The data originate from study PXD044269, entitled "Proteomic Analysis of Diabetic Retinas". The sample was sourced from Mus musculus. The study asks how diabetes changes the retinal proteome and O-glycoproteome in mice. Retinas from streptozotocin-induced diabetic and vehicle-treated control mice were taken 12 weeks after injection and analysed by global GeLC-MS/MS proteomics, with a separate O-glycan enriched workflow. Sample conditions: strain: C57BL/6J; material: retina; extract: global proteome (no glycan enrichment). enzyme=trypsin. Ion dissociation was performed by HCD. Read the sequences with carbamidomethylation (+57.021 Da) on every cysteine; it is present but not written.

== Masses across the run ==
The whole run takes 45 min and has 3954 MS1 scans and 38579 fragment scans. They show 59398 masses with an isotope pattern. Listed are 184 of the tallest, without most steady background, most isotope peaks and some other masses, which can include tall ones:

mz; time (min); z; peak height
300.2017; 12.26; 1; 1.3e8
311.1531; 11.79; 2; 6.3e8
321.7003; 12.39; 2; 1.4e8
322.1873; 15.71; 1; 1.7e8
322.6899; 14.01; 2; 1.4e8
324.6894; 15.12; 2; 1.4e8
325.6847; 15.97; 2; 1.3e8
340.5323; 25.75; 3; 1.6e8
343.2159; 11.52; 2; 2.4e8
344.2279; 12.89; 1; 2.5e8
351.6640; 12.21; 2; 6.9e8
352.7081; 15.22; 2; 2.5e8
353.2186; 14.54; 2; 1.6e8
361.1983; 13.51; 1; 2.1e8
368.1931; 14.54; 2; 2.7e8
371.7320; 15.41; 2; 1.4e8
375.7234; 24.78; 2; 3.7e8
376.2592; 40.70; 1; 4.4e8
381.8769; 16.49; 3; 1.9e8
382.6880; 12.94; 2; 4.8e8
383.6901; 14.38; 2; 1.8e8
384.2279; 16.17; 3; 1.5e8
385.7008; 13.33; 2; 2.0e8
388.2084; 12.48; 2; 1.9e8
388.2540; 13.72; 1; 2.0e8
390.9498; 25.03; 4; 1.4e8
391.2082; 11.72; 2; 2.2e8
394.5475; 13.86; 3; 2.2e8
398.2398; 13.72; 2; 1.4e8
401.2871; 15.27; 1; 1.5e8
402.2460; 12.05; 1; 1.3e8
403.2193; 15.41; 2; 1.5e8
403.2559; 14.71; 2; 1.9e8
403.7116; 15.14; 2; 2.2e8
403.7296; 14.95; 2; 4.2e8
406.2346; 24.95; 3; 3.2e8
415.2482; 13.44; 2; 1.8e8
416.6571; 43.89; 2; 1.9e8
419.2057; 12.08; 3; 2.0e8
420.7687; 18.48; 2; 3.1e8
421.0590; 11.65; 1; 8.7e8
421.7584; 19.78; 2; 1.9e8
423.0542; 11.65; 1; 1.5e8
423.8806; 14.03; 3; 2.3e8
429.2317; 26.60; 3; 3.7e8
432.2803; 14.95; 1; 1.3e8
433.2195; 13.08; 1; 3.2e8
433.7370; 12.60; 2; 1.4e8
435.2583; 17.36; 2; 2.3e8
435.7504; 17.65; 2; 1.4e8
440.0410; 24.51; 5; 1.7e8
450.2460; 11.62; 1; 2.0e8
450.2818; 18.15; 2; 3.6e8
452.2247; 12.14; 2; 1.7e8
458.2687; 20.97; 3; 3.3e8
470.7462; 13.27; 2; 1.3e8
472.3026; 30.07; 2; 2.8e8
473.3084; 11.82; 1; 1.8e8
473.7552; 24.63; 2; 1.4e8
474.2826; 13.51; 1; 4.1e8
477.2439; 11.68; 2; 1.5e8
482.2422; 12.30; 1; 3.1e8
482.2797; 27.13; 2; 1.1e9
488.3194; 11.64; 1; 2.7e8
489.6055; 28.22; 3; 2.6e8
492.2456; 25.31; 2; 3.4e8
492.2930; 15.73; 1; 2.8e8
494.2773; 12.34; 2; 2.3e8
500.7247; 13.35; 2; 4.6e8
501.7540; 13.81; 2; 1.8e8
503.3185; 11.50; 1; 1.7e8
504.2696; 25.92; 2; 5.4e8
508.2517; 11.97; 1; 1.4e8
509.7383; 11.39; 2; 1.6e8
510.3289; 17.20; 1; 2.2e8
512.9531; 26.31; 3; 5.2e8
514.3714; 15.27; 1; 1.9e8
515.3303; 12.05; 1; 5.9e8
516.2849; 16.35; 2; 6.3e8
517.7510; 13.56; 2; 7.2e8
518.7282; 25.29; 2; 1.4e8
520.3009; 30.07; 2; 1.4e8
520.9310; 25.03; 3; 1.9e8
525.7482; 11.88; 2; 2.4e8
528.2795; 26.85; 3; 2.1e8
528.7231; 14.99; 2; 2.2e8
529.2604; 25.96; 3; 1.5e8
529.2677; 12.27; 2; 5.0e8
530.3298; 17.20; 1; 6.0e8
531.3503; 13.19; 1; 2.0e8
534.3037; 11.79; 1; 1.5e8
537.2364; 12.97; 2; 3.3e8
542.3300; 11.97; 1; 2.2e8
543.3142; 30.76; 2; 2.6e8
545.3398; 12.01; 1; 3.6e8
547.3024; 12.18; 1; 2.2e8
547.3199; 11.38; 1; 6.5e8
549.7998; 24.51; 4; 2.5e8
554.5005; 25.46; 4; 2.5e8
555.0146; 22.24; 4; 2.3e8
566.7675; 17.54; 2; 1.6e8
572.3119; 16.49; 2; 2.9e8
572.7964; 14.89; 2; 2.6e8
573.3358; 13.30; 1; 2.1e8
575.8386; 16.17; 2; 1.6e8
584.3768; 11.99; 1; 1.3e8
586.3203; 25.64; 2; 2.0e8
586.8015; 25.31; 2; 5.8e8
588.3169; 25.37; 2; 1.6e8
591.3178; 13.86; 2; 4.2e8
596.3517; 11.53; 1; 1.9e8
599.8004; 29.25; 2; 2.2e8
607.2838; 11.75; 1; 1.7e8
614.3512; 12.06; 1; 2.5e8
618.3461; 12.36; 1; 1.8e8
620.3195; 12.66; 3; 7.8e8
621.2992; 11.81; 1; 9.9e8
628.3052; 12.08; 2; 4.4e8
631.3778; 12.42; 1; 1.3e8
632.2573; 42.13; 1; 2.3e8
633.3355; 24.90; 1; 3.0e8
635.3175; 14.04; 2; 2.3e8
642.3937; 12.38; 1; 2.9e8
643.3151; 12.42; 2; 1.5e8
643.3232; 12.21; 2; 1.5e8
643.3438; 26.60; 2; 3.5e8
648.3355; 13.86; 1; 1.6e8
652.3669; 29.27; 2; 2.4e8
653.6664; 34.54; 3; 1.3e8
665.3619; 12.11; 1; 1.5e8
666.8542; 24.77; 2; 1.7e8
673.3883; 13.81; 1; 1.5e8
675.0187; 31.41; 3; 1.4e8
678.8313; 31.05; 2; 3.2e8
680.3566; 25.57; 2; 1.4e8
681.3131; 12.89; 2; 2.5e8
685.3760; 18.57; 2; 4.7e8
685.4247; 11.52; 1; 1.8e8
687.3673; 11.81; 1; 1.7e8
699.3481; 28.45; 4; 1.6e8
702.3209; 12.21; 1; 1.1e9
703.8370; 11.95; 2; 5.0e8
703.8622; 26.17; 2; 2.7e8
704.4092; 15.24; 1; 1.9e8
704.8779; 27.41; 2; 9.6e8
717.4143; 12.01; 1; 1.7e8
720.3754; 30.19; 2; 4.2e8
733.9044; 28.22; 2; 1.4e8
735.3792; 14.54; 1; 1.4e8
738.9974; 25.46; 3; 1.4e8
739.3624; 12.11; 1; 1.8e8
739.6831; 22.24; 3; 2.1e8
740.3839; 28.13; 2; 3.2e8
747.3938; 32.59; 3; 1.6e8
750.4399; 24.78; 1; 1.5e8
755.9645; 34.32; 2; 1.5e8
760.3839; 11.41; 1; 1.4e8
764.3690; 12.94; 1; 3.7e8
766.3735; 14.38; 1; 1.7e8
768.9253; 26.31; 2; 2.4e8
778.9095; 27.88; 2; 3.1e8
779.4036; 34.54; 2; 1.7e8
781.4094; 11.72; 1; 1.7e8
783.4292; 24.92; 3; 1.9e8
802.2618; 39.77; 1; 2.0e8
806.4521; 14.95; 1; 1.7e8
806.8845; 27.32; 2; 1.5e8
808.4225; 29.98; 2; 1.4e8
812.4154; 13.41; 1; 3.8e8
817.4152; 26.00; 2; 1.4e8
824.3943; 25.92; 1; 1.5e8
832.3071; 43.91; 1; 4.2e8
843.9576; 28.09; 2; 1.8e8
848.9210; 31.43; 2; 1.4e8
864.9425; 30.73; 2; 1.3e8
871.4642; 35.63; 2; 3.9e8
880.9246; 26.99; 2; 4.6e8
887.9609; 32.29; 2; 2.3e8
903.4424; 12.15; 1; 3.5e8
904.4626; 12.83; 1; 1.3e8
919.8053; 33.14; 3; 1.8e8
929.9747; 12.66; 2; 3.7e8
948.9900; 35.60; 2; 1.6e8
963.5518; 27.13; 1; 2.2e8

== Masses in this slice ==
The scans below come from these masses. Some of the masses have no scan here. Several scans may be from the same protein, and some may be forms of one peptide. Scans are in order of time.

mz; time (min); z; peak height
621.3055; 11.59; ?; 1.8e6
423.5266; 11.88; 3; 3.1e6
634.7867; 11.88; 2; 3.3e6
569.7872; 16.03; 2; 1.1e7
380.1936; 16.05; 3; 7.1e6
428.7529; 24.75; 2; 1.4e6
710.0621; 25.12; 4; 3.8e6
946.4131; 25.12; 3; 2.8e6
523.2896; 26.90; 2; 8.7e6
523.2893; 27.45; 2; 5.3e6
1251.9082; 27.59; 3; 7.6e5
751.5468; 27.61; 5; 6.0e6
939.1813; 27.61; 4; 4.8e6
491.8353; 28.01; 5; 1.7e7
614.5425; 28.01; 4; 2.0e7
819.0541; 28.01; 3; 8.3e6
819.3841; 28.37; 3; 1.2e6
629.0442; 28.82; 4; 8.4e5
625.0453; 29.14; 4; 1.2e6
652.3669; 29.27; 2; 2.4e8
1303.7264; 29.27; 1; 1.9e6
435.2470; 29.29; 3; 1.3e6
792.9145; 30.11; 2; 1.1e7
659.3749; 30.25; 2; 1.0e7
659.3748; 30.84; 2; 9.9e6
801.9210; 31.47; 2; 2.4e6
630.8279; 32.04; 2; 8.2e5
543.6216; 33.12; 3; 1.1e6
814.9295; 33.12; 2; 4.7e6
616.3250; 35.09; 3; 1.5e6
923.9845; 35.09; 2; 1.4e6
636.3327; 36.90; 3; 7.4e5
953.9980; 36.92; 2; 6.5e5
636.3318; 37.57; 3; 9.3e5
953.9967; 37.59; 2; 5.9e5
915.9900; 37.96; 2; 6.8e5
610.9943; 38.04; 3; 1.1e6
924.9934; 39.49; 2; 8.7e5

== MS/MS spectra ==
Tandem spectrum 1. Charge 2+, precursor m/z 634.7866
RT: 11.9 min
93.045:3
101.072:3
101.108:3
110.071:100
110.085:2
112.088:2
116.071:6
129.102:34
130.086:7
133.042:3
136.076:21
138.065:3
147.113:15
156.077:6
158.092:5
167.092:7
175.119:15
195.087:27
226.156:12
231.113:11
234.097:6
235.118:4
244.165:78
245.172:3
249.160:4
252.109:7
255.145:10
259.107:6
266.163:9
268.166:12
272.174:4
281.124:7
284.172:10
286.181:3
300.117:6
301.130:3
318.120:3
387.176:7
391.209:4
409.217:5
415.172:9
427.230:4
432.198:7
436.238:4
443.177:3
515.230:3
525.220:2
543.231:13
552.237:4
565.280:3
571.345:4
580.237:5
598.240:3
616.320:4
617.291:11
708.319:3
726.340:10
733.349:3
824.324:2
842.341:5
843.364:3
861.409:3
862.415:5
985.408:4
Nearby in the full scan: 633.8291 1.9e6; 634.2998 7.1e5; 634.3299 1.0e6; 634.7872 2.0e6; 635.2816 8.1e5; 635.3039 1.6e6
What each peak is: [(110.071, "imm H"), (129.102, "y(1)-18"), (195.087, "b(2)"), (136.076, "imm Y"), (147.113, "y(1)"), (543.231, "b(5)"), (284.172, "y(2)"), (726.340, "y(6)"), (415.172, "b(4)"), (266.163, "y(2)-18"), (281.124, "E(me)H internal"), (387.176, "a(4)"), (252.109, "b(3)"), (130.086, "y(1)-17"), (167.092, "a(2)"), (234.097, "b(3)-18"), (300.117, "PSD internal"), (842.341, "b(8)"), (409.217, "y(3)-18"), (580.237, "PSDE(me)H internal"), (985.408, "b(9)"), (427.230, "y(3)"), (443.177, "PSDE(me) internal"), (101.072, "imm Q"), (101.108, "imm K"), (525.220, "b(5)-18"), (824.324, "b(8)-18")]
Proposed sequence: HGGYQPSDE(me)HK (90%)
Source protein: Creatine kinase B-type (Ckb, Q04447)

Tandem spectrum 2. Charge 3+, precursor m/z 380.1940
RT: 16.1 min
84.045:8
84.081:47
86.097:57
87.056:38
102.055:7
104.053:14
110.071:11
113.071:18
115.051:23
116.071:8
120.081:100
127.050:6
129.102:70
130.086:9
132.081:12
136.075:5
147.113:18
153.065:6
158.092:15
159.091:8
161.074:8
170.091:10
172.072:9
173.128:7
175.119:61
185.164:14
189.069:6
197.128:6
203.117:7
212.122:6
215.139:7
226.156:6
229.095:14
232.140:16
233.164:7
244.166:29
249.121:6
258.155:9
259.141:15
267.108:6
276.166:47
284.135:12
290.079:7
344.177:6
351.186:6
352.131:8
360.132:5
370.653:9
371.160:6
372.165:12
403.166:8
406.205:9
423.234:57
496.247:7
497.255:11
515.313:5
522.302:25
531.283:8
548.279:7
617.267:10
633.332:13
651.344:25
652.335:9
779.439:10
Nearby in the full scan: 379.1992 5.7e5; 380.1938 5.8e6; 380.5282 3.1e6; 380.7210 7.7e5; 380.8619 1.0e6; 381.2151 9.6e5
What each peak is: [(120.081, "imm F"), (175.119, "y(1)"), (423.234, "y(3)"), (276.166, "y(2)"), (84.081, "imm K-17"), (87.056, "a(2)"), (651.344, "y(5)"), (522.302, "y(4)"), (115.051, "b(2)"), (158.092, "y(1)-17"), (259.141, "y(2)-17"), (104.053, "imm M"), (229.095, "b(3)"), (633.332, "y(5)-18"), (617.267, "b(6)"), (779.439, "y(6)"), (258.155, "y(2)-18"), (172.072, "GN internal"), (406.205, "y(3)-17"), (84.045, "imm E-18"), (203.117, "y(3)-18^2"), (102.055, "imm E"), (249.121, "FT internal"), (212.122, "y(3)^2"), (360.132, "b(4)")]
Proposed sequence: GGNMKEVFTR (99%)
Source protein: Creatine kinase B-type (Ckb, Q04447)

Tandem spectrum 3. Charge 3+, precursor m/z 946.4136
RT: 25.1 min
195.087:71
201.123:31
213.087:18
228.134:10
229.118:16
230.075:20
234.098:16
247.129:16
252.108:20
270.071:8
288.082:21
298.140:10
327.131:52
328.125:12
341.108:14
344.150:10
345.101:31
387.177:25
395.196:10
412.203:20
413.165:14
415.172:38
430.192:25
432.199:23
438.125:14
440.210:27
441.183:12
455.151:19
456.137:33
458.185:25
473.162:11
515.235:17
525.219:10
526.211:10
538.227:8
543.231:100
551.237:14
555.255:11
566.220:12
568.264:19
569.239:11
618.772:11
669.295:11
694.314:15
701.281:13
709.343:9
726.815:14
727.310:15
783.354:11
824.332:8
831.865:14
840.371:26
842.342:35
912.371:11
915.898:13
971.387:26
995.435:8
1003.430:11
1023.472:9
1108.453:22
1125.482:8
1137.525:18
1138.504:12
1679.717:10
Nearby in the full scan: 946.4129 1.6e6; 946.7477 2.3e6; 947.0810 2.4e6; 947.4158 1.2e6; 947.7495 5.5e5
Compared with scan 1, this peptide measures about 1568.66 Da heavier. Shared peaks include that scan's b(2), b(3), b(4), b(5) and b(8).
What each peak is: [(543.231, "b(5)"), (195.087, "b(2)"), (327.131, "NPD internal"), (415.172, "b(4)"), (842.342, "b(8)"), (345.101, "GGDD internal"), (440.210, "DLNP internal"), (971.387, "b(9)"), (840.371, "b(15)^2"), (387.177, "a(4)"), (1108.453, "b(10)"), (288.082, "GDD internal"), (230.075, "DN internal"), (252.108, "b(3)"), (213.087, "PD internal"), (515.235, "a(5)"), (234.098, "b(3)-18"), (229.118, "y(2)-18"), (247.129, "y(2)"), (727.310, "b(7)"), (694.314, "PSDEHK internal"), (831.865, "b(15)-17^2"), (726.815, "b(13)^2"), (413.165, "b(8)-17^2"), (701.281, "y(7)-18"), (566.220, "PSDEH internal"), (1003.430, "b(18)^2"), (618.772, "b(11)^2"), (669.295, "b(12)^2"), (783.354, "b(14)^2"), (525.219, "b(5)-18"), (1679.717, "b(15)"), (228.134, "LN internal"), (526.211, "b(5)-17"), (344.150, "y(3)-18"), (824.332, "b(8)-18")]
Proposed sequence: HGGYQPSDEHKTDLNPDNLQGGDDLD (99%)
Source protein: Creatine kinase B-type (Ckb, Q04447)

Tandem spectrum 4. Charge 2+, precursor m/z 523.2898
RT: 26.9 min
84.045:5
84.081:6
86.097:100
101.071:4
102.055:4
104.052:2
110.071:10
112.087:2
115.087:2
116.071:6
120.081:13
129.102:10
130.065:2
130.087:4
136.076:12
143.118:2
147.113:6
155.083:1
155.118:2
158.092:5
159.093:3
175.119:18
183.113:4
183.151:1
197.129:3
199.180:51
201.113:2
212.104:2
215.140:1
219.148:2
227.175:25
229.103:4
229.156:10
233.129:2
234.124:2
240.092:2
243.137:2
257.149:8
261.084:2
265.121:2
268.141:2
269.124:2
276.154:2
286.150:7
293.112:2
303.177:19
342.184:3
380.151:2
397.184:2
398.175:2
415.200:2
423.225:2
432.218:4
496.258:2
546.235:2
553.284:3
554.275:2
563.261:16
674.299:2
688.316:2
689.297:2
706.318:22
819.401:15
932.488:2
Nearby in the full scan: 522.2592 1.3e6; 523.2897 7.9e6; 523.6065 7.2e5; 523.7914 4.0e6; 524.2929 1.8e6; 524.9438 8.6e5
What each peak is: [(86.097, "imm L/I"), (199.180, "a(2)"), (227.175, "b(2)"), (706.318, "y(5)"), (303.177, "y(2)"), (175.119, "y(1)"), (563.261, "y(4)"), (819.401, "y(6)"), (229.156, "IE(me)-28 internal"), (257.149, "IE(me) internal"), (286.150, "y(2)-17"), (158.092, "y(1)-17"), (84.045, "imm E-18"), (102.055, "imm E"), (432.218, "y(3)"), (101.071, "imm Q"), (546.235, "y(4)-17"), (932.488, "y(7)"), (112.087, "imm R-17"), (104.052, "imm M"), (689.297, "y(5)-17")]
Proposed sequence: LLIE(me)MEQR (90%)
Source protein: Creatine kinase B-type (Ckb, Q04447)

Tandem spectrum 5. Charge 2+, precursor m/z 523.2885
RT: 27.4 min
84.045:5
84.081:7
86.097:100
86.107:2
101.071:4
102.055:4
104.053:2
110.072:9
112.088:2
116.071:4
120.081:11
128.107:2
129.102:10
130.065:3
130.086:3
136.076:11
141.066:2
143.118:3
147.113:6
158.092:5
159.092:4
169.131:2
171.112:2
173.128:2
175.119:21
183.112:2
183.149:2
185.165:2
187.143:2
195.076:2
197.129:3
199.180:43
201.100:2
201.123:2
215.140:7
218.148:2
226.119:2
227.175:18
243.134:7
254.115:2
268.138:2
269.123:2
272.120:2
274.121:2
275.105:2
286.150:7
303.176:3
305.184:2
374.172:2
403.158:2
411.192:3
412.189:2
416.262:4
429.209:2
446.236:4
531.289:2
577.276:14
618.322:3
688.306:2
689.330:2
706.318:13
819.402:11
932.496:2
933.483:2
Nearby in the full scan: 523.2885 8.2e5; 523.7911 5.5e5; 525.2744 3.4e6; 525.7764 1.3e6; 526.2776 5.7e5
Same precursor as scan 4. A modification may sit on another residue here, which would move the fragments between the two sites. Shared peaks include that scan's b(2), y(1), y(2), y(5) and y(6).
What each peak is: [(86.097, "imm L/I"), (199.180, "a(2)"), (175.119, "y(1)"), (227.175, "b(2)"), (577.276, "y(4)"), (706.318, "y(5)"), (819.402, "y(6)"), (243.134, "IE internal"), (215.140, "IE-28 internal"), (286.150, "y(2)-17"), (84.045, "imm E-18"), (158.092, "y(1)-17"), (102.055, "imm E"), (101.071, "imm Q"), (446.236, "y(3)"), (303.176, "y(2)"), (104.053, "imm M"), (112.088, "imm R-17"), (688.306, "y(5)-18"), (275.105, "ME(me) internal"), (374.172, "IEM internal"), (429.209, "y(3)-17")]
Proposed sequence: LLIEME(me)QR (90%)
Source protein: Creatine kinase B-type (Ckb, Q04447)

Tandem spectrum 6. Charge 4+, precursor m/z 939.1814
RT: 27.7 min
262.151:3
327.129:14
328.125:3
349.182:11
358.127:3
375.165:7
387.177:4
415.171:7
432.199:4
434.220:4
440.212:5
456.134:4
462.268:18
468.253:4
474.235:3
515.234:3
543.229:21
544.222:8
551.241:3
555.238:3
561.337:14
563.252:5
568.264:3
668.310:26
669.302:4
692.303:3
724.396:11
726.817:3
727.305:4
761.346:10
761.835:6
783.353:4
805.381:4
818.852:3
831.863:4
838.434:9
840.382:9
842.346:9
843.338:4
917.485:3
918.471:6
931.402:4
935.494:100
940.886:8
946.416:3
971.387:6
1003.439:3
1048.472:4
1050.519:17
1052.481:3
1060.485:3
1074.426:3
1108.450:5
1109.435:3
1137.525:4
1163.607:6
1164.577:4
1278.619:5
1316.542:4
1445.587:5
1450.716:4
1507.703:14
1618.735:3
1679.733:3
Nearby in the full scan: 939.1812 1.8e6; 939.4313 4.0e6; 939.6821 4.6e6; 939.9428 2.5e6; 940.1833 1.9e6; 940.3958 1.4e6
Compared with scan 3, the neutral mass is about 916.48 Da heavier. Recurring here: that scan's b(9), b(10), b(12)^2, b(13)^2, b(14)^2, b(15), b(15)^2 and b(18)^2. Moved by the same mass: that scan's y(2) to 1163.607 (y(10) here).
What each peak is: [(935.494, "y(8)"), (543.229, "b(5)"), (462.268, "y(4)"), (1050.519, "y(9)"), (561.337, "y(5)"), (327.129, "NPD internal"), (1507.703, "y(14)"), (724.396, "y(6)"), (349.182, "y(3)"), (840.382, "b(15)^2"), (838.434, "y(7)"), (842.346, "b(8)"), (415.171, "b(4)"), (375.165, "PNY internal"), (1163.607, "y(10)"), (971.387, "b(9)"), (918.471, "y(8)-17"), (1278.619, "y(11)"), (440.212, "DLNP internal"), (1108.450, "b(10)"), (387.177, "a(4)"), (831.863, "b(15)-17^2"), (468.253, "y(8)^2"), (669.302, "b(12)^2"), (783.353, "b(14)^2"), (727.305, "b(7)"), (946.416, "b(17)^2"), (1618.735, "y(15)-17"), (474.235, "PNYV internal"), (1003.439, "b(18)^2"), (1679.733, "b(15)"), (262.151, "y(2)"), (515.234, "a(5)"), (917.485, "y(8)-18"), (726.817, "b(13)^2")]
Proposed sequence: HGGYQPSDEHKTDLNPDNLQGGDDLDPNYVLSSR (99%)
Source protein: Creatine kinase B-type (Ckb, Q04447)

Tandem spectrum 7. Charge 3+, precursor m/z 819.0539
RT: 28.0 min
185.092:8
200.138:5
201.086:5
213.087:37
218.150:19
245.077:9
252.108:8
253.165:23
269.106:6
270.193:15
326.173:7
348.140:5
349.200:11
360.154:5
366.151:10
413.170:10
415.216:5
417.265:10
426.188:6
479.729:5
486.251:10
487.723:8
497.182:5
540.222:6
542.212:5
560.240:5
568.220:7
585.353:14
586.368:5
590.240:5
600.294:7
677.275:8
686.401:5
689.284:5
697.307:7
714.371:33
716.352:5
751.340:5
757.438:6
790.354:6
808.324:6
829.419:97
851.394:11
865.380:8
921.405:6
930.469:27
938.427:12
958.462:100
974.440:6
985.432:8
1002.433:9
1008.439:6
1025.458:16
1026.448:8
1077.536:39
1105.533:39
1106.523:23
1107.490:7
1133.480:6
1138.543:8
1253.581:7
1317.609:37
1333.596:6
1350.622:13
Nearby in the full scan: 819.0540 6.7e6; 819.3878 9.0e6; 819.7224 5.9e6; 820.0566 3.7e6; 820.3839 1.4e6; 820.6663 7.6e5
What each peak is: [(958.462, "b(8)"), (829.419, "b(7)"), (1105.533, "b(9)"), (1077.536, "a(9)"), (1317.609, "b(11)"), (213.087, "PD internal"), (930.469, "a(8)"), (253.165, "b(2)-17"), (218.150, "y(2)"), (1025.458, "y(9)"), (270.193, "b(2)"), (585.353, "b(5)"), (1350.622, "y(12)"), (938.427, "y(8)"), (851.394, "y(7)"), (417.265, "b(3)"), (413.170, "PAED internal"), (366.151, "HNN internal"), (486.251, "y(4)"), (245.077, "ED internal"), (185.092, "PD-28 internal"), (252.108, "HN internal"), (1138.543, "y(10)"), (326.173, "PDL internal"), (697.307, "y(6)-17"), (600.294, "y(5)"), (1253.581, "y(11)"), (921.405, "y(8)-17"), (1008.439, "y(9)-17"), (1333.596, "y(12)-17"), (269.106, "HM internal"), (542.212, "PAEDE internal"), (201.086, "AE internal"), (200.138, "y(2)-18"), (360.154, "FPD internal"), (415.216, "b(7)^2"), (479.729, "b(8)^2")]
Proposed sequence: LRFPAEDEFPDLSSHNNHMAK (99%)
Source protein: Creatine kinase B-type (Ckb, Q04447)

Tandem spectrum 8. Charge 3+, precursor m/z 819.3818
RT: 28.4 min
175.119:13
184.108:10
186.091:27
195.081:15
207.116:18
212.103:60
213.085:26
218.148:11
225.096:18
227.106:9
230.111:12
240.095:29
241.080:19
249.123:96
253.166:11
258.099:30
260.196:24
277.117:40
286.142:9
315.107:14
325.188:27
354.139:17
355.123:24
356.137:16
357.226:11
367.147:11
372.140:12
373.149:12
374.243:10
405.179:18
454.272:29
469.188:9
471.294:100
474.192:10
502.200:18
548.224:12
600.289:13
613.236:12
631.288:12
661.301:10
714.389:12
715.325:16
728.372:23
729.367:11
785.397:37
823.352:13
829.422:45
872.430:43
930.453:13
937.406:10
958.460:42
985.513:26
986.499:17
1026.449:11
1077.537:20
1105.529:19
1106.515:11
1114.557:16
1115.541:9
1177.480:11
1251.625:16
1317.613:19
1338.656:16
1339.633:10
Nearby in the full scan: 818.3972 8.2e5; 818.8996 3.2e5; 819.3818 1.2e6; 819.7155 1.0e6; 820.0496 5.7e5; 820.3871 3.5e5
Compared with scan 7, the neutral mass is about 0.98 Da heavier. Shared peaks include that scan's b(7), b(8), b(9), b(11), y(2) and y(5). Shifted by that mass: that scan's y(9) to 1026.449.
What each peak is: [(829.422, "b(7)"), (958.460, "b(8)"), (1077.537, "a(9)"), (1105.529, "b(9)"), (1317.613, "b(11)"), (715.325, "y(6)"), (600.289, "y(5)"), (714.389, "b(6)"), (253.166, "b(2)-17"), (1026.449, "y(9)"), (218.148, "y(2)")]
Proposed sequence: LRFPAEDEFPDLSSHN(deam)NHMAK (85%); alternatively LRFPAEDEFPDLSSHNN(deam)HMAK (5%)
Source protein: Creatine kinase B-type (Ckb, Q04447)

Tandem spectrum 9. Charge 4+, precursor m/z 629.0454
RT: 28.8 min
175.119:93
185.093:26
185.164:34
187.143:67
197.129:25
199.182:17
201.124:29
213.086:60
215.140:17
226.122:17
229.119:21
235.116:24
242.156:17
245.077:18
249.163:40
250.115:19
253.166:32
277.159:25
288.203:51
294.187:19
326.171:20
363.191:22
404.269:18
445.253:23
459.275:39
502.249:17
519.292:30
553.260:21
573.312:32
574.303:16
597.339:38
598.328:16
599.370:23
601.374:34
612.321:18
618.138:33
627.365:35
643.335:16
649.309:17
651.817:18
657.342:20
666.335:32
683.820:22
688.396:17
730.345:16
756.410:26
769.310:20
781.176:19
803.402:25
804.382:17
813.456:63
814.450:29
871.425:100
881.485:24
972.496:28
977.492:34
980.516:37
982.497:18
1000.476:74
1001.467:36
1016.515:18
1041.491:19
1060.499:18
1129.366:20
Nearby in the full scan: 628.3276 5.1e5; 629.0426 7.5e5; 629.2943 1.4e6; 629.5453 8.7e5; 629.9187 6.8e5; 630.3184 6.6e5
What each peak is: [(1000.476, "b(8)"), (459.275, "b(3)"), (627.365, "b(5)"), (666.335, "y(6)-64"), (201.124, "y(2)-17"), (756.410, "b(6)"), (803.402, "y(7)-64"), (599.370, "a(5)"), (683.820, "y(12)^2"), (651.817, "y(12)-64^2"), (502.249, "y(4)"), (730.345, "y(6)")]
Proposed sequence: (ac)-LRFPAEDEFPDLSSHNNHM(ox)AK (35%)
Source protein: Creatine kinase B-type (Ckb, Q04447), if the peptide is right

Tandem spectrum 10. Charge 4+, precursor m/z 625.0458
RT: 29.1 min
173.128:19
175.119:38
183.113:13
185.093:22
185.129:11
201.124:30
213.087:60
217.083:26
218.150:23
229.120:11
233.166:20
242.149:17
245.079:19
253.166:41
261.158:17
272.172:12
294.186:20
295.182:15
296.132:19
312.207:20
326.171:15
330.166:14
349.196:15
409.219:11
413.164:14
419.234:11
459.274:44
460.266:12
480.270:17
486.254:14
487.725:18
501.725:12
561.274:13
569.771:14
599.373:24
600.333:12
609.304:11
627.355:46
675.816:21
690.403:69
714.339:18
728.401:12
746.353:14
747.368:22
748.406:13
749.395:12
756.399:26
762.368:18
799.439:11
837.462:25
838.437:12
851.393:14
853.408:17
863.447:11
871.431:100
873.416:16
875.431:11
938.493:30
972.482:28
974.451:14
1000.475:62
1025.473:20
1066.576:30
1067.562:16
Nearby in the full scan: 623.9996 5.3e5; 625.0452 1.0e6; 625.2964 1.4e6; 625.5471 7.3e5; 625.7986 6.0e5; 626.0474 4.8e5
Against scan 7, the neutral mass is about 42.01 Da heavier. Shared peaks include scan 7's y(2), y(4), y(7) and y(9). Shifted by that mass: that scan's b(2) to 312.207, b(3) to 459.274, b(5) to 627.355, b(7) to 871.431, b(8) to 1000.475.
What each peak is: [(871.431, "b(7)"), (1000.475, "b(8)"), (627.355, "b(5)"), (459.274, "b(3)"), (201.124, "y(2)-17"), (972.482, "a(8)"), (756.399, "b(6)"), (218.150, "y(2)"), (675.816, "y(12)^2"), (312.207, "b(2)"), (1025.473, "y(9)"), (714.339, "y(6)"), (853.408, "b(7)-18"), (295.182, "b(2)-17"), (349.196, "y(3)"), (326.171, "PDL internal"), (569.771, "y(10)^2"), (851.393, "y(7)"), (486.254, "y(4)")]
Proposed sequence: (ac)-LRFPAEDEFPDLSSHNNHMAK (85%)
Source protein: Creatine kinase B-type (Ckb, Q04447)

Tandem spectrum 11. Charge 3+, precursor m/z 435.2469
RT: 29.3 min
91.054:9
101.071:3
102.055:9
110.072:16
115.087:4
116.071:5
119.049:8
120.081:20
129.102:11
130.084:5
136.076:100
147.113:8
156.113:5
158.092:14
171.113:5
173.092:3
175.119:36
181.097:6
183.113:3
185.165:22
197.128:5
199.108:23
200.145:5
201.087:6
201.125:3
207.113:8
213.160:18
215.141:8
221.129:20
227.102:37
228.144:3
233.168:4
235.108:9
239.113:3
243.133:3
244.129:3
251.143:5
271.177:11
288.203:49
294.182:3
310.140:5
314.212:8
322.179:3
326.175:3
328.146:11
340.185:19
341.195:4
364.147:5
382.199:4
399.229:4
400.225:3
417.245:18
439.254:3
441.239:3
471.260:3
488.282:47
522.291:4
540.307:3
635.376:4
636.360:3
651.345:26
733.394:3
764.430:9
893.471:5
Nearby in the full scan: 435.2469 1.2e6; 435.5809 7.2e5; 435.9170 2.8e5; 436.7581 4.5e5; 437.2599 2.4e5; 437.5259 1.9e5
What each peak is: [(136.076, "imm Y"), (288.203, "y(2)"), (488.282, "y(4)"), (227.102, "PE internal"), (175.119, "y(1)"), (651.345, "y(5)"), (199.108, "TP internal"), (185.165, "a(2)"), (340.185, "PEL internal"), (213.160, "b(2)"), (417.245, "y(3)"), (158.092, "y(1)-17"), (271.177, "y(2)-17"), (102.055, "imm E"), (235.108, "YA internal"), (764.430, "y(6)"), (207.113, "YA-28 internal"), (215.141, "LT internal"), (201.087, "AE internal"), (181.097, "TP-18 internal"), (171.113, "TP-28 internal"), (893.471, "y(7)"), (197.128, "LT-18 internal"), (522.291, "b(5)-18"), (635.376, "b(6)-18"), (326.175, "y(5)^2"), (243.133, "EL internal"), (173.092, "AE-28 internal"), (540.307, "b(5)"), (471.260, "y(4)-17")]
Proposed sequence: VLTPELYAELR (99%)
Source protein: Creatine kinase B-type (Ckb, Q04447)

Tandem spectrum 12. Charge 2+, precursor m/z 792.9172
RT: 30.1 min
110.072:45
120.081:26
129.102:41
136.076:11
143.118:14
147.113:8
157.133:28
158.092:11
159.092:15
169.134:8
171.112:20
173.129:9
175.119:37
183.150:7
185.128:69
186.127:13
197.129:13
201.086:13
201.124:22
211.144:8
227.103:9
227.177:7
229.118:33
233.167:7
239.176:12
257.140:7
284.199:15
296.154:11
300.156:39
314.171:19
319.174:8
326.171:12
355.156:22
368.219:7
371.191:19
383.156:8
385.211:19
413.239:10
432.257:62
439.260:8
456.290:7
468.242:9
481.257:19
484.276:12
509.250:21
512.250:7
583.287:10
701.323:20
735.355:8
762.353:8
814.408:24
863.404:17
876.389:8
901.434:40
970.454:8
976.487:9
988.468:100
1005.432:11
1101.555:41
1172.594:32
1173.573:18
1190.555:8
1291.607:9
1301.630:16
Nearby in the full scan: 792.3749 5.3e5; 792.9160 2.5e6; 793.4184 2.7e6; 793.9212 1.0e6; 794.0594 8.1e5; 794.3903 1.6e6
What each peak is: [(988.468, "y(10)"), (185.128, "b(2)"), (432.257, "y(4)"), (1101.555, "y(11)"), (901.434, "y(9)"), (300.156, "AVE internal"), (175.119, "y(1)"), (229.118, "VE internal"), (1172.594, "y(12)"), (157.133, "a(2)"), (814.408, "y(8)"), (201.124, "LS internal"), (171.112, "AV internal"), (701.323, "y(7)"), (314.171, "EAL internal"), (371.191, "AVEA internal"), (1301.630, "y(13)"), (284.199, "b(3)"), (143.118, "AV-28 internal"), (201.086, "EA internal"), (484.276, "b(5)"), (158.092, "y(1)-17"), (413.239, "b(4)"), (173.129, "LS-28 internal"), (319.174, "y(3)"), (383.156, "LDGD(-h2o) internal"), (970.454, "y(10)-18"), (512.250, "y(5)-17")]
Proposed sequence: LAVEALSSLDGD(-h2o)LSGR (50%); alternatively LAVEALSSLD(-h2o)GDLSGR (40%)
Source protein: Creatine kinase B-type (Ckb, Q04447)

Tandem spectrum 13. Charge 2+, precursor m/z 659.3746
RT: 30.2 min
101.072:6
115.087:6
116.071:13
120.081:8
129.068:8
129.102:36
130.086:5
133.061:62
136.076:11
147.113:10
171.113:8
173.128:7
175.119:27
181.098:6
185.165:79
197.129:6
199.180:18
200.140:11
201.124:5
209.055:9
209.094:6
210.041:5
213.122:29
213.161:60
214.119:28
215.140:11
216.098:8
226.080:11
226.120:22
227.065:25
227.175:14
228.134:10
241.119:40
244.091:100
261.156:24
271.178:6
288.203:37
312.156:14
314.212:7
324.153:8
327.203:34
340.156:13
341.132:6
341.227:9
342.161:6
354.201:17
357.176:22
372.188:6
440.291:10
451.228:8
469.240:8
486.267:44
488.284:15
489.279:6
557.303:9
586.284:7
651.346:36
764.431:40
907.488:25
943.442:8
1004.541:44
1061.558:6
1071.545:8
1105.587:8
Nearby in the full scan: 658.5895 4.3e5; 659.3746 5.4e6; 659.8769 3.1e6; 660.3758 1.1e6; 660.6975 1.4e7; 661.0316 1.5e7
Relative to scan 11, the neutral mass is about 14.02 Da heavier. Shared peaks include that scan's b(2), y(1), y(2), y(4), y(5) and y(6). Moved by the same mass: that scan's y(7) to 907.488.
What each peak is: [(185.165, "a(2)"), (213.161, "b(2)"), (1004.541, "y(8)"), (764.431, "y(6)"), (288.203, "y(2)"), (651.346, "y(5)"), (175.119, "y(1)"), (907.488, "y(7)"), (354.201, "PE(me)L internal"), (488.284, "y(4)"), (136.076, "imm Y"), (1105.587, "y(9)"), (271.178, "y(2)-17")]
Proposed sequence: VLTPE(me)LYAELR (90%)
Source protein: Creatine kinase B-type (Ckb, Q04447)

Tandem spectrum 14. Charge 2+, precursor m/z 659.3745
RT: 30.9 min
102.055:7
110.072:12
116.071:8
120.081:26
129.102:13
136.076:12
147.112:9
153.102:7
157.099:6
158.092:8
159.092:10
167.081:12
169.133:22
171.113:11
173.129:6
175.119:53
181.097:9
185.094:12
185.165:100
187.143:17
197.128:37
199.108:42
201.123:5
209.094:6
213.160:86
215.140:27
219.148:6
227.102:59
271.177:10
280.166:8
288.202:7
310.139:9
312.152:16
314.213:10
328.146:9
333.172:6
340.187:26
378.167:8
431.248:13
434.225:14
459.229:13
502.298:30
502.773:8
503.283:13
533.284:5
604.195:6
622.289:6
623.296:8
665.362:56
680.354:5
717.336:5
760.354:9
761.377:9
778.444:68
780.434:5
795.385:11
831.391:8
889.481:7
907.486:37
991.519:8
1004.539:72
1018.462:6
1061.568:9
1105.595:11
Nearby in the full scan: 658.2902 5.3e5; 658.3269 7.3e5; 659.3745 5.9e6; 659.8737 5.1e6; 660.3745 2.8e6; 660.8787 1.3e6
The same precursor as scan 13. A modification may sit on another residue here, which would move the fragments between the two sites. Recurring here: that scan's b(2), y(1), y(2), y(7), y(8) and y(9).
What each peak is: [(185.165, "a(2)"), (213.160, "b(2)"), (1004.539, "y(8)"), (778.444, "y(6)"), (227.102, "PE internal"), (665.362, "y(5)"), (175.119, "y(1)"), (199.108, "TP internal"), (197.128, "LT-18 internal"), (907.486, "y(7)"), (502.298, "y(4)"), (215.140, "LT internal"), (340.187, "PEL internal"), (187.143, "LT-28 internal"), (136.076, "imm Y"), (171.113, "TP-28 internal"), (1105.595, "y(9)"), (271.177, "y(2)-17"), (181.097, "TP-18 internal"), (158.092, "y(1)-17"), (502.773, "y(8)^2"), (378.167, "YAE(me) internal"), (102.055, "imm E"), (288.202, "y(2)"), (889.481, "y(7)-18")]
Proposed sequence: VLTPELYAE(me)LR (90%)
Source protein: Creatine kinase B-type (Ckb, Q04447)

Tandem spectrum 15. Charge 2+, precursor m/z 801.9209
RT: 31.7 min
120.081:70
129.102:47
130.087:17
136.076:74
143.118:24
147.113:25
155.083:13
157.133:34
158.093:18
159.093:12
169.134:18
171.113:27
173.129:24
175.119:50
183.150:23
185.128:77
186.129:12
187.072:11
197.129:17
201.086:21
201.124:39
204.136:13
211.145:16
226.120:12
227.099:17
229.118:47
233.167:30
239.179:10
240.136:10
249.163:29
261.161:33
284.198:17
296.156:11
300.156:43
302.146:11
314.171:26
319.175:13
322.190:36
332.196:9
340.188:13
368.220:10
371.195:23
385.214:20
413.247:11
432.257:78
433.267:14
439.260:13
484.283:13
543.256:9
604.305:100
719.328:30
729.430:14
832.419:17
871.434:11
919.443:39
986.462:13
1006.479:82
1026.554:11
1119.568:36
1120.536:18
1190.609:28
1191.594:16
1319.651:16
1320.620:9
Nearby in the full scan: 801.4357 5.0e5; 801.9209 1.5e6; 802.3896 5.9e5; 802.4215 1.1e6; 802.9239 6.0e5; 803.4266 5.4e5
What each peak is: [(604.305, "y(6)"), (1006.479, "y(10)"), (432.257, "y(4)"), (185.128, "b(2)"), (175.119, "y(1)"), (300.156, "AVE internal"), (919.443, "y(9)"), (1119.568, "y(11)"), (157.133, "a(2)"), (719.328, "y(7)"), (1190.609, "y(12)"), (314.171, "EAL internal"), (371.195, "AVEA internal"), (158.093, "y(1)-17"), (832.419, "y(8)"), (284.198, "b(3)"), (1319.651, "y(13)"), (319.175, "y(3)"), (484.283, "b(5)"), (413.247, "b(4)"), (302.146, "y(3)-17")]
Proposed sequence: LAVEALSSLDGDLSGR (99%)
Source protein: Creatine kinase B-type (Ckb, Q04447)

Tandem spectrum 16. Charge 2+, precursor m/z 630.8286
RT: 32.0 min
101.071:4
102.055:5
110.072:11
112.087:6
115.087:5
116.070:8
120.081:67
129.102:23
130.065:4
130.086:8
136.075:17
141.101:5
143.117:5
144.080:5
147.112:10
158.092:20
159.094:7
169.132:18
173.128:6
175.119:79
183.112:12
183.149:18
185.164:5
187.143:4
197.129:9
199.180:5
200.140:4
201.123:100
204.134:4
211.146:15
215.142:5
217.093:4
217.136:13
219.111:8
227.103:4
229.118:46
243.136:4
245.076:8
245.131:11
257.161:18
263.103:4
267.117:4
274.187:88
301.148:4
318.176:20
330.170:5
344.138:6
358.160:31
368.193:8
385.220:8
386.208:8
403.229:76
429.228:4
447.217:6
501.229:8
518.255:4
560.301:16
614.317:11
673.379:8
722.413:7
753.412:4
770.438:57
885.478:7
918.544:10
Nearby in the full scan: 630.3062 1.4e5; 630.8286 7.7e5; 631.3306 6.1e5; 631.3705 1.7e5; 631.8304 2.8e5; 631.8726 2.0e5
What each peak is: [(201.123, "a(2)"), (175.119, "y(1)"), (120.081, "imm F"), (770.438, "y(6)"), (229.118, "b(2)"), (158.092, "y(1)-17"), (318.176, "y(2)"), (183.149, "PI-28 internal"), (560.301, "y(4)"), (211.146, "PI internal"), (673.379, "y(5)"), (447.217, "y(3)"), (112.087, "imm R-17"), (102.055, "imm E"), (263.103, "FD internal"), (301.148, "y(2)-17"), (753.412, "y(6)-17")]
Proposed sequence: DLFDPIIEE(me)R (90%)
Source protein: Creatine kinase B-type (Ckb, Q04447)

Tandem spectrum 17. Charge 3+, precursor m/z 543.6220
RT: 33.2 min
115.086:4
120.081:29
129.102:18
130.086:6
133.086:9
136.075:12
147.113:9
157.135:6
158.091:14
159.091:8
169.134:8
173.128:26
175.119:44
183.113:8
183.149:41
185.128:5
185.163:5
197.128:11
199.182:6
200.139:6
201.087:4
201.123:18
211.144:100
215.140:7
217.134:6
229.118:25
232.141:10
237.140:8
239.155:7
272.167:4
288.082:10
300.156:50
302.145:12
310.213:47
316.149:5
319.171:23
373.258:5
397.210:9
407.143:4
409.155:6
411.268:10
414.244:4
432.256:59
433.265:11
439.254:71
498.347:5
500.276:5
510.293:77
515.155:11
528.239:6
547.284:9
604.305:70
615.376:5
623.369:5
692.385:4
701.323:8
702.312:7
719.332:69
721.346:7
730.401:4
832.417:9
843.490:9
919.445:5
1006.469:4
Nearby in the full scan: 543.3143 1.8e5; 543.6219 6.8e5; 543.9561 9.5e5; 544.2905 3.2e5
Against scan 15, the neutral mass is about 26.02 Da heavier. Recurring here: scan 15's y(1), y(3), y(4), y(6), y(7), y(8), y(9) and y(10). Moved by the same mass: scan 15's b(2) to 211.144, b(3) to 310.213, b(4) to 439.254, b(5) to 510.293.
What each peak is: [(211.144, "b(2)"), (510.293, "b(5)"), (439.254, "b(4)"), (604.305, "y(6)"), (719.332, "y(7)"), (432.256, "y(4)"), (300.156, "AVE internal"), (310.213, "b(3)"), (175.119, "y(1)"), (183.149, "a(2)"), (173.128, "LS-28 internal"), (229.118, "VE internal"), (319.171, "y(3)"), (201.123, "LS internal"), (158.091, "y(1)-17"), (302.145, "y(3)-17"), (232.141, "y(2)"), (288.082, "DGD internal"), (547.284, "y(5)"), (832.417, "y(8)"), (701.323, "y(7)-18"), (183.113, "LS-18 internal"), (702.312, "y(7)-17"), (157.135, "AL-28 internal"), (185.128, "AL internal"), (919.445, "y(9)"), (623.369, "b(6)"), (316.149, "SLD internal"), (201.087, "EA internal"), (1006.469, "y(10)"), (414.244, "y(4)-18")]
Proposed sequence: (+26)-LAVEALSSLDGDLSGR (90%)
Source protein: Creatine kinase B-type (Ckb, Q04447)

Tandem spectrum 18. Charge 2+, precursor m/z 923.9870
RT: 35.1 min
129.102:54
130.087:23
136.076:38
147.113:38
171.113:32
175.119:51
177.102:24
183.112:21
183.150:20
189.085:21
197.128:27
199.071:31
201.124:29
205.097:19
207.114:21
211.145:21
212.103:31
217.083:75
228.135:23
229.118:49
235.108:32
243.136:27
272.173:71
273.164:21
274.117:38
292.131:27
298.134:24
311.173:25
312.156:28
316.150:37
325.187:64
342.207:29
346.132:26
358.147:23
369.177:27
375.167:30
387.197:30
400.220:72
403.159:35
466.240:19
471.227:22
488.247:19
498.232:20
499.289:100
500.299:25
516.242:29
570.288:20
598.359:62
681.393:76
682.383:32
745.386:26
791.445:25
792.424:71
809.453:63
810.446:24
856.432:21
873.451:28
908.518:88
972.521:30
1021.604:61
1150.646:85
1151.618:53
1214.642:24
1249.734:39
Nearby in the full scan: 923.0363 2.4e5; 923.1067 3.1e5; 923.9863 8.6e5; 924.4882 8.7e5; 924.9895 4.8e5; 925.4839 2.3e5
What each peak is: [(499.289, "y(5)"), (908.518, "y(9)-64"), (1150.646, "y(11)-64"), (681.393, "y(7)-64"), (400.220, "y(4)"), (809.453, "y(8)-64"), (598.359, "y(6)"), (1021.604, "y(10)-64"), (129.102, "y(1)-18"), (147.113, "y(1)"), (274.117, "GFS-18 internal"), (316.150, "SEV internal"), (171.113, "b(2)"), (972.521, "y(9)"), (516.242, "b(5)-18"), (873.451, "y(8)"), (292.131, "GFS internal"), (745.386, "y(7)"), (1214.642, "y(11)"), (130.087, "y(1)-17"), (856.432, "y(8)-17")]
Proposed sequence: LGFSEVELVQM(ox)VVD(-h2o)GVK (85%)
Source protein: Creatine kinase B-type (Ckb, Q04447)

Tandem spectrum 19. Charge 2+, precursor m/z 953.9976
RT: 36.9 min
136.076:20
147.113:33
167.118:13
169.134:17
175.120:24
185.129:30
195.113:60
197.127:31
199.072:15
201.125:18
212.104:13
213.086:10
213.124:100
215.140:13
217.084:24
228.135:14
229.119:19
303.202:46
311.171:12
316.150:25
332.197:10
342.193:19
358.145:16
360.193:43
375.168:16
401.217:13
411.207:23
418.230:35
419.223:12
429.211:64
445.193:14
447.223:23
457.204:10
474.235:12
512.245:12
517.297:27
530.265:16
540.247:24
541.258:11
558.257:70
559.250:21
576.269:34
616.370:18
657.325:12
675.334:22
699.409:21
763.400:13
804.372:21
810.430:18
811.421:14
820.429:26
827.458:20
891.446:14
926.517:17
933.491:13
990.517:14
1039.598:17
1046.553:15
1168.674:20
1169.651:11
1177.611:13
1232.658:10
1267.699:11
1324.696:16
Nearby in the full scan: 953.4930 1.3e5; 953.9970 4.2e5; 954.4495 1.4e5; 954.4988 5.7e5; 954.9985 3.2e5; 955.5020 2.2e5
What each peak is: [(213.124, "b(2)"), (558.257, "b(5)-18"), (429.211, "b(4)-18"), (195.113, "b(2)-18"), (303.202, "y(3)"), (360.193, "b(3)"), (418.230, "y(4)"), (576.269, "b(5)"), (147.113, "y(1)"), (185.129, "a(2)"), (517.297, "y(5)"), (316.150, "SEV internal"), (447.223, "b(4)"), (675.334, "b(6)"), (804.372, "b(7)"), (827.458, "y(8)-64"), (229.119, "EV internal"), (201.125, "EV-28 internal"), (616.370, "y(6)"), (375.168, "VQM(ox) internal"), (990.517, "y(9)"), (228.135, "VQ internal"), (445.193, "SEVE internal"), (763.400, "y(7)"), (657.325, "b(6)-18"), (474.235, "VQM(ox)V internal"), (332.197, "a(3)"), (1232.658, "y(11)")]
Proposed sequence: (ac)-LGFSEVELVQM(ox)VVDGVK (90%)
Source protein: Creatine kinase B-type (Ckb, Q04447)

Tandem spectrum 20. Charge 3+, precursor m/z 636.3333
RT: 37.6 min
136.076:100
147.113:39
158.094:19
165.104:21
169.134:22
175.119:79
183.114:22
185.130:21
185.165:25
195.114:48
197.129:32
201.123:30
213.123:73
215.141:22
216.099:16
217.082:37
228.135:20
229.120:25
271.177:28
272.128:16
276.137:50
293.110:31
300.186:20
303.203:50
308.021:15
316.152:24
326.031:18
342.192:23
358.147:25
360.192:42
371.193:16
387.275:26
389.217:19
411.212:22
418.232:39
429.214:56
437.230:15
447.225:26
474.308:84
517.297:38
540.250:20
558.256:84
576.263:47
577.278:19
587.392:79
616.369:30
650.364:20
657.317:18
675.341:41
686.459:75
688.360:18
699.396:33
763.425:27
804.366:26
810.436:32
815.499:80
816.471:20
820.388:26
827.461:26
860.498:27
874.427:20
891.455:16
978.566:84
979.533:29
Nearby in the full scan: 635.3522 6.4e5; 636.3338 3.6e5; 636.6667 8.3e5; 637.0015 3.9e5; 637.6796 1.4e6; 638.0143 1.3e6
The same neutral mass as scan 19, at another charge. The peaks in common include that scan's b(5), b(6), b(7), y(1), y(3), y(4), y(5) and y(6).
What each peak is: [(558.256, "b(5)-18"), (213.123, "b(2)"), (429.214, "b(4)-18"), (303.203, "y(3)"), (195.114, "b(2)-18"), (576.263, "b(5)"), (360.192, "b(3)"), (675.341, "b(6)"), (418.232, "y(4)"), (147.113, "y(1)"), (517.297, "y(5)"), (616.369, "y(6)"), (447.225, "b(4)"), (827.461, "y(8)-64"), (804.366, "b(7)"), (316.152, "SEV internal"), (185.130, "a(2)"), (874.427, "y(8)-17"), (657.317, "b(6)-18"), (891.455, "y(8)"), (371.193, "VVDG internal"), (437.230, "y(8)-18^2")]
Proposed sequence: (ac)-LGFSEVELVQM(ox)VVDGVK (90%)
Source protein: Creatine kinase B-type (Ckb, Q04447)

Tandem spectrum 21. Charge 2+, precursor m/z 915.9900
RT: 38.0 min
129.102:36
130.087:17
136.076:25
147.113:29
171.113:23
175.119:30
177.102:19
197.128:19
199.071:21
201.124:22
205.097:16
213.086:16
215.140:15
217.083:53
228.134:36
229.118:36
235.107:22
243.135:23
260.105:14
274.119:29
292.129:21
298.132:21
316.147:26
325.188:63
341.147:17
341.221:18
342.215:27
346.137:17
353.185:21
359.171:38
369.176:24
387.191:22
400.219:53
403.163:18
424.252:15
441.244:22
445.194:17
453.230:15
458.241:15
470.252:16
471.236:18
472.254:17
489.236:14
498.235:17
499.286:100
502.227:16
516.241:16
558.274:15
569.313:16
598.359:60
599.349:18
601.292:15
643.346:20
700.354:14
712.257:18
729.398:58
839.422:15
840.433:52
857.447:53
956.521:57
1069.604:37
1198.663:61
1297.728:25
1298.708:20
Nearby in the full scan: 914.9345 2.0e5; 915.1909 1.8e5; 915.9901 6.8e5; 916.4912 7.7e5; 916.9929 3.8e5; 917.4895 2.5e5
Against scan 18, this peptide measures about 15.99 Da lighter. The peaks in common include that scan's b(2), y(1), y(4), y(5) and y(6). Moved by the same mass: scan 18's y(7) to 729.398, y(8) to 857.447, y(9) to 956.521, y(11) to 1198.663.
What each peak is: [(499.286, "y(5)"), (1198.663, "y(11)"), (598.359, "y(6)"), (729.398, "y(7)"), (956.521, "y(9)"), (857.447, "y(8)"), (400.219, "y(4)"), (840.433, "y(8)-17"), (1069.604, "y(10)"), (129.102, "y(1)-18"), (274.119, "GFS-18 internal"), (147.113, "y(1)"), (1297.728, "y(12)"), (171.113, "b(2)"), (292.129, "GFS internal"), (341.221, "LVQ internal"), (130.087, "y(1)-17"), (445.194, "SEVE internal"), (470.252, "y(9)-17^2"), (516.241, "b(5)-18"), (458.241, "VQMV internal")]
Proposed sequence: LGFSEVELVQMVVD(-h2o)GVK (85%)
Source protein: Creatine kinase B-type (Ckb, Q04447)

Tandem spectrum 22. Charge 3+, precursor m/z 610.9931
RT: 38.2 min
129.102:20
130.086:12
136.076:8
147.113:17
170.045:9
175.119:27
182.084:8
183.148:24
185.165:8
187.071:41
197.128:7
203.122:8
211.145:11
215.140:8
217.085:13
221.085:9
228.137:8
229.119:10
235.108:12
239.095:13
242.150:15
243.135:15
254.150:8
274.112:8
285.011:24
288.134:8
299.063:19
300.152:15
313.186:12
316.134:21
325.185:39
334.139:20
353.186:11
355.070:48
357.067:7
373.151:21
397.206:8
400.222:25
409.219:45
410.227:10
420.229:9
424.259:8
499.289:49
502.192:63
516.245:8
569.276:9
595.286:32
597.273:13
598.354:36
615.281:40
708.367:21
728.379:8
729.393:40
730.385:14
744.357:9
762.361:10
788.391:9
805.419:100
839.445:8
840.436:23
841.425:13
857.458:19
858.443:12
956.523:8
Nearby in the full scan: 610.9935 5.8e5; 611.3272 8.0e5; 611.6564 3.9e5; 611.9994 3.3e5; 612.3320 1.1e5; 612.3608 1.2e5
Same neutral mass as scan 21, at another charge and at about the same time. The peaks in common include that scan's y(1), y(4), y(5), y(6), y(7), y(8) and y(9).
What each peak is: [(499.289, "y(5)"), (729.393, "y(7)"), (598.354, "y(6)"), (400.222, "y(4)"), (840.436, "y(8)-17"), (129.102, "y(1)-18"), (857.458, "y(8)"), (147.113, "y(1)"), (130.086, "y(1)-17"), (762.361, "b(7)"), (420.229, "y(8)-18^2"), (744.357, "b(7)-18"), (516.245, "b(5)-18"), (839.445, "y(8)-18"), (956.523, "y(9)")]
Proposed sequence: LGFSEVELVQMVVD(-h2o)GVK (85%)
Source protein: Creatine kinase B-type (Ckb, Q04447)

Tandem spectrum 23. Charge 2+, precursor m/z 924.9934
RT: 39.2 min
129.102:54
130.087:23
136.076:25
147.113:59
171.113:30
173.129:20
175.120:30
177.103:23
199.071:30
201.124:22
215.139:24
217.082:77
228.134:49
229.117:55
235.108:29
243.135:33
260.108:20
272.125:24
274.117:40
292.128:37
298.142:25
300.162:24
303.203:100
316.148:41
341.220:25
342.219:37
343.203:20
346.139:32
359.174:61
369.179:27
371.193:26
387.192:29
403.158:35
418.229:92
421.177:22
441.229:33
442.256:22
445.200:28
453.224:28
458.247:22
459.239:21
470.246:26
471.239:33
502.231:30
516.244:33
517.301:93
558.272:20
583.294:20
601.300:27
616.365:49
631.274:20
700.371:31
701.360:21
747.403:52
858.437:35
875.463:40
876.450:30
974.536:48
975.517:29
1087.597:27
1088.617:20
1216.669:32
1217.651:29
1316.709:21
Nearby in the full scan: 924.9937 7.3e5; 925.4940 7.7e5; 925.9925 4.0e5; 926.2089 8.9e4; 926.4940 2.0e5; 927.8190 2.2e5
Relative to scan 21, this peptide measures about 18.01 Da heavier. Shared peaks include scan 21's b(2) and y(1). Shifted by that mass: scan 21's y(4) to 418.229, y(5) to 517.301, y(6) to 616.365, y(7) to 747.403, y(10) to 1087.597.
What each peak is: [(303.203, "y(3)"), (517.301, "y(5)"), (418.229, "y(4)"), (359.174, "VQM internal"), (147.113, "y(1)"), (129.102, "y(1)-18"), (747.403, "y(7)"), (616.365, "y(6)"), (974.536, "b(9)"), (316.148, "SEV internal"), (875.463, "b(8)"), (274.117, "GFS-18 internal"), (292.128, "GFS internal"), (858.437, "y(8)-17"), (516.244, "b(5)-18"), (1216.669, "y(11)"), (171.113, "b(2)"), (1087.597, "y(10)"), (371.193, "VVDG internal"), (341.220, "LVQ internal"), (298.142, "SEV-18 internal"), (272.125, "VDG internal"), (130.087, "y(1)-17")]
Proposed sequence: LGFSEVELVQMVVDGVK (99%)
Source protein: Creatine kinase B-type (Ckb, Q04447)

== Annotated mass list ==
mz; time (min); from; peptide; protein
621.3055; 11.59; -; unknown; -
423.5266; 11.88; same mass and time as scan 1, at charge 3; HGGYQPSDE(me)HK; Ckb
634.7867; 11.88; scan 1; HGGYQPSDE(me)HK; Ckb
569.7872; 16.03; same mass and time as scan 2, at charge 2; GGNMKEVFTR; Ckb
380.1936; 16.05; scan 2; GGNMKEVFTR; Ckb
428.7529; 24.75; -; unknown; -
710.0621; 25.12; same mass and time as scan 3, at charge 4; HGGYQPSDEHKTDLNPDNLQGGDDLD; Ckb
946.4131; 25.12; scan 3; HGGYQPSDEHKTDLNPDNLQGGDDLD; Ckb
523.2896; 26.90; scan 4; LLIE(me)MEQR; Ckb
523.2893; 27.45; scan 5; LLIEME(me)QR; Ckb
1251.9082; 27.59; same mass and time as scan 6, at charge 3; HGGYQPSDEHKTDLNPDNLQGGDDLDPNYVLSSR; Ckb
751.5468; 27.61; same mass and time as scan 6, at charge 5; HGGYQPSDEHKTDLNPDNLQGGDDLDPNYVLSSR; Ckb
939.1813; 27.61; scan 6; HGGYQPSDEHKTDLNPDNLQGGDDLDPNYVLSSR; Ckb
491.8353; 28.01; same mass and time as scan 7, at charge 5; LRFPAEDEFPDLSSHNNHMAK; Ckb
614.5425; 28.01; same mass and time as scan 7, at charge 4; LRFPAEDEFPDLSSHNNHMAK; Ckb
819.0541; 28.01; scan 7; LRFPAEDEFPDLSSHNNHMAK; Ckb
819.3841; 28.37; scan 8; LRFPAEDEFPDLSSHN(deam)NHMAK (site uncertain); Ckb
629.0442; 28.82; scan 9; (ac)-LRFPAEDEFPDLSSHNNHM(ox)AK (only a guess); Ckb, if the peptide is right
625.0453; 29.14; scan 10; (ac)-LRFPAEDEFPDLSSHNNHMAK; Ckb
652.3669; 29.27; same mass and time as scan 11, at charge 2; VLTPELYAELR; Ckb
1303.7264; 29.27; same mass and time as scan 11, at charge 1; VLTPELYAELR; Ckb
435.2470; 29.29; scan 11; VLTPELYAELR; Ckb
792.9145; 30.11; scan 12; LAVEALSSLDGD(-h2o)LSGR (site uncertain); Ckb
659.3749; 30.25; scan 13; VLTPE(me)LYAELR; Ckb
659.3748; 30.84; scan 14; VLTPELYAE(me)LR; Ckb
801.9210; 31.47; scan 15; LAVEALSSLDGDLSGR; Ckb
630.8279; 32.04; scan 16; DLFDPIIEE(me)R; Ckb
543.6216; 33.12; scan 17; (+26)-LAVEALSSLDGDLSGR; Ckb
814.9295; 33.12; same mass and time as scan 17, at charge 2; (+26)-LAVEALSSLDGDLSGR; Ckb
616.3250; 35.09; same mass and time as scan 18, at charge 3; LGFSEVELVQM(ox)VVD(-h2o)GVK; Ckb
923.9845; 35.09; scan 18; LGFSEVELVQM(ox)VVD(-h2o)GVK; Ckb
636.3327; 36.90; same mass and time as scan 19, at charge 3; (ac)-LGFSEVELVQM(ox)VVDGVK; Ckb
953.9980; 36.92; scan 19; (ac)-LGFSEVELVQM(ox)VVDGVK; Ckb
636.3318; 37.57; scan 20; (ac)-LGFSEVELVQM(ox)VVDGVK; Ckb
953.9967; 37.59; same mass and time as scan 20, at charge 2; (ac)-LGFSEVELVQM(ox)VVDGVK; Ckb
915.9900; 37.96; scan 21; LGFSEVELVQMVVD(-h2o)GVK; Ckb
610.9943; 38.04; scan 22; LGFSEVELVQMVVD(-h2o)GVK; Ckb
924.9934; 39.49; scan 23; LGFSEVELVQMVVDGVK; Ckb

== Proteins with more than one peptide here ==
- Scans 1, 2, 3, 4, 5, 6, 7, 8, 10, 11, 12, 13, 14, 15, 16, 17, 18, 19, 20, 21, 22 and 23: 10 peptides of Creatine kinase B-type (Ckb, Q04447). These scans cover residues 12-43, 87-130, 157-172, 243-252 and 342-366 of its 381 residues. Scan 9 may belong here too.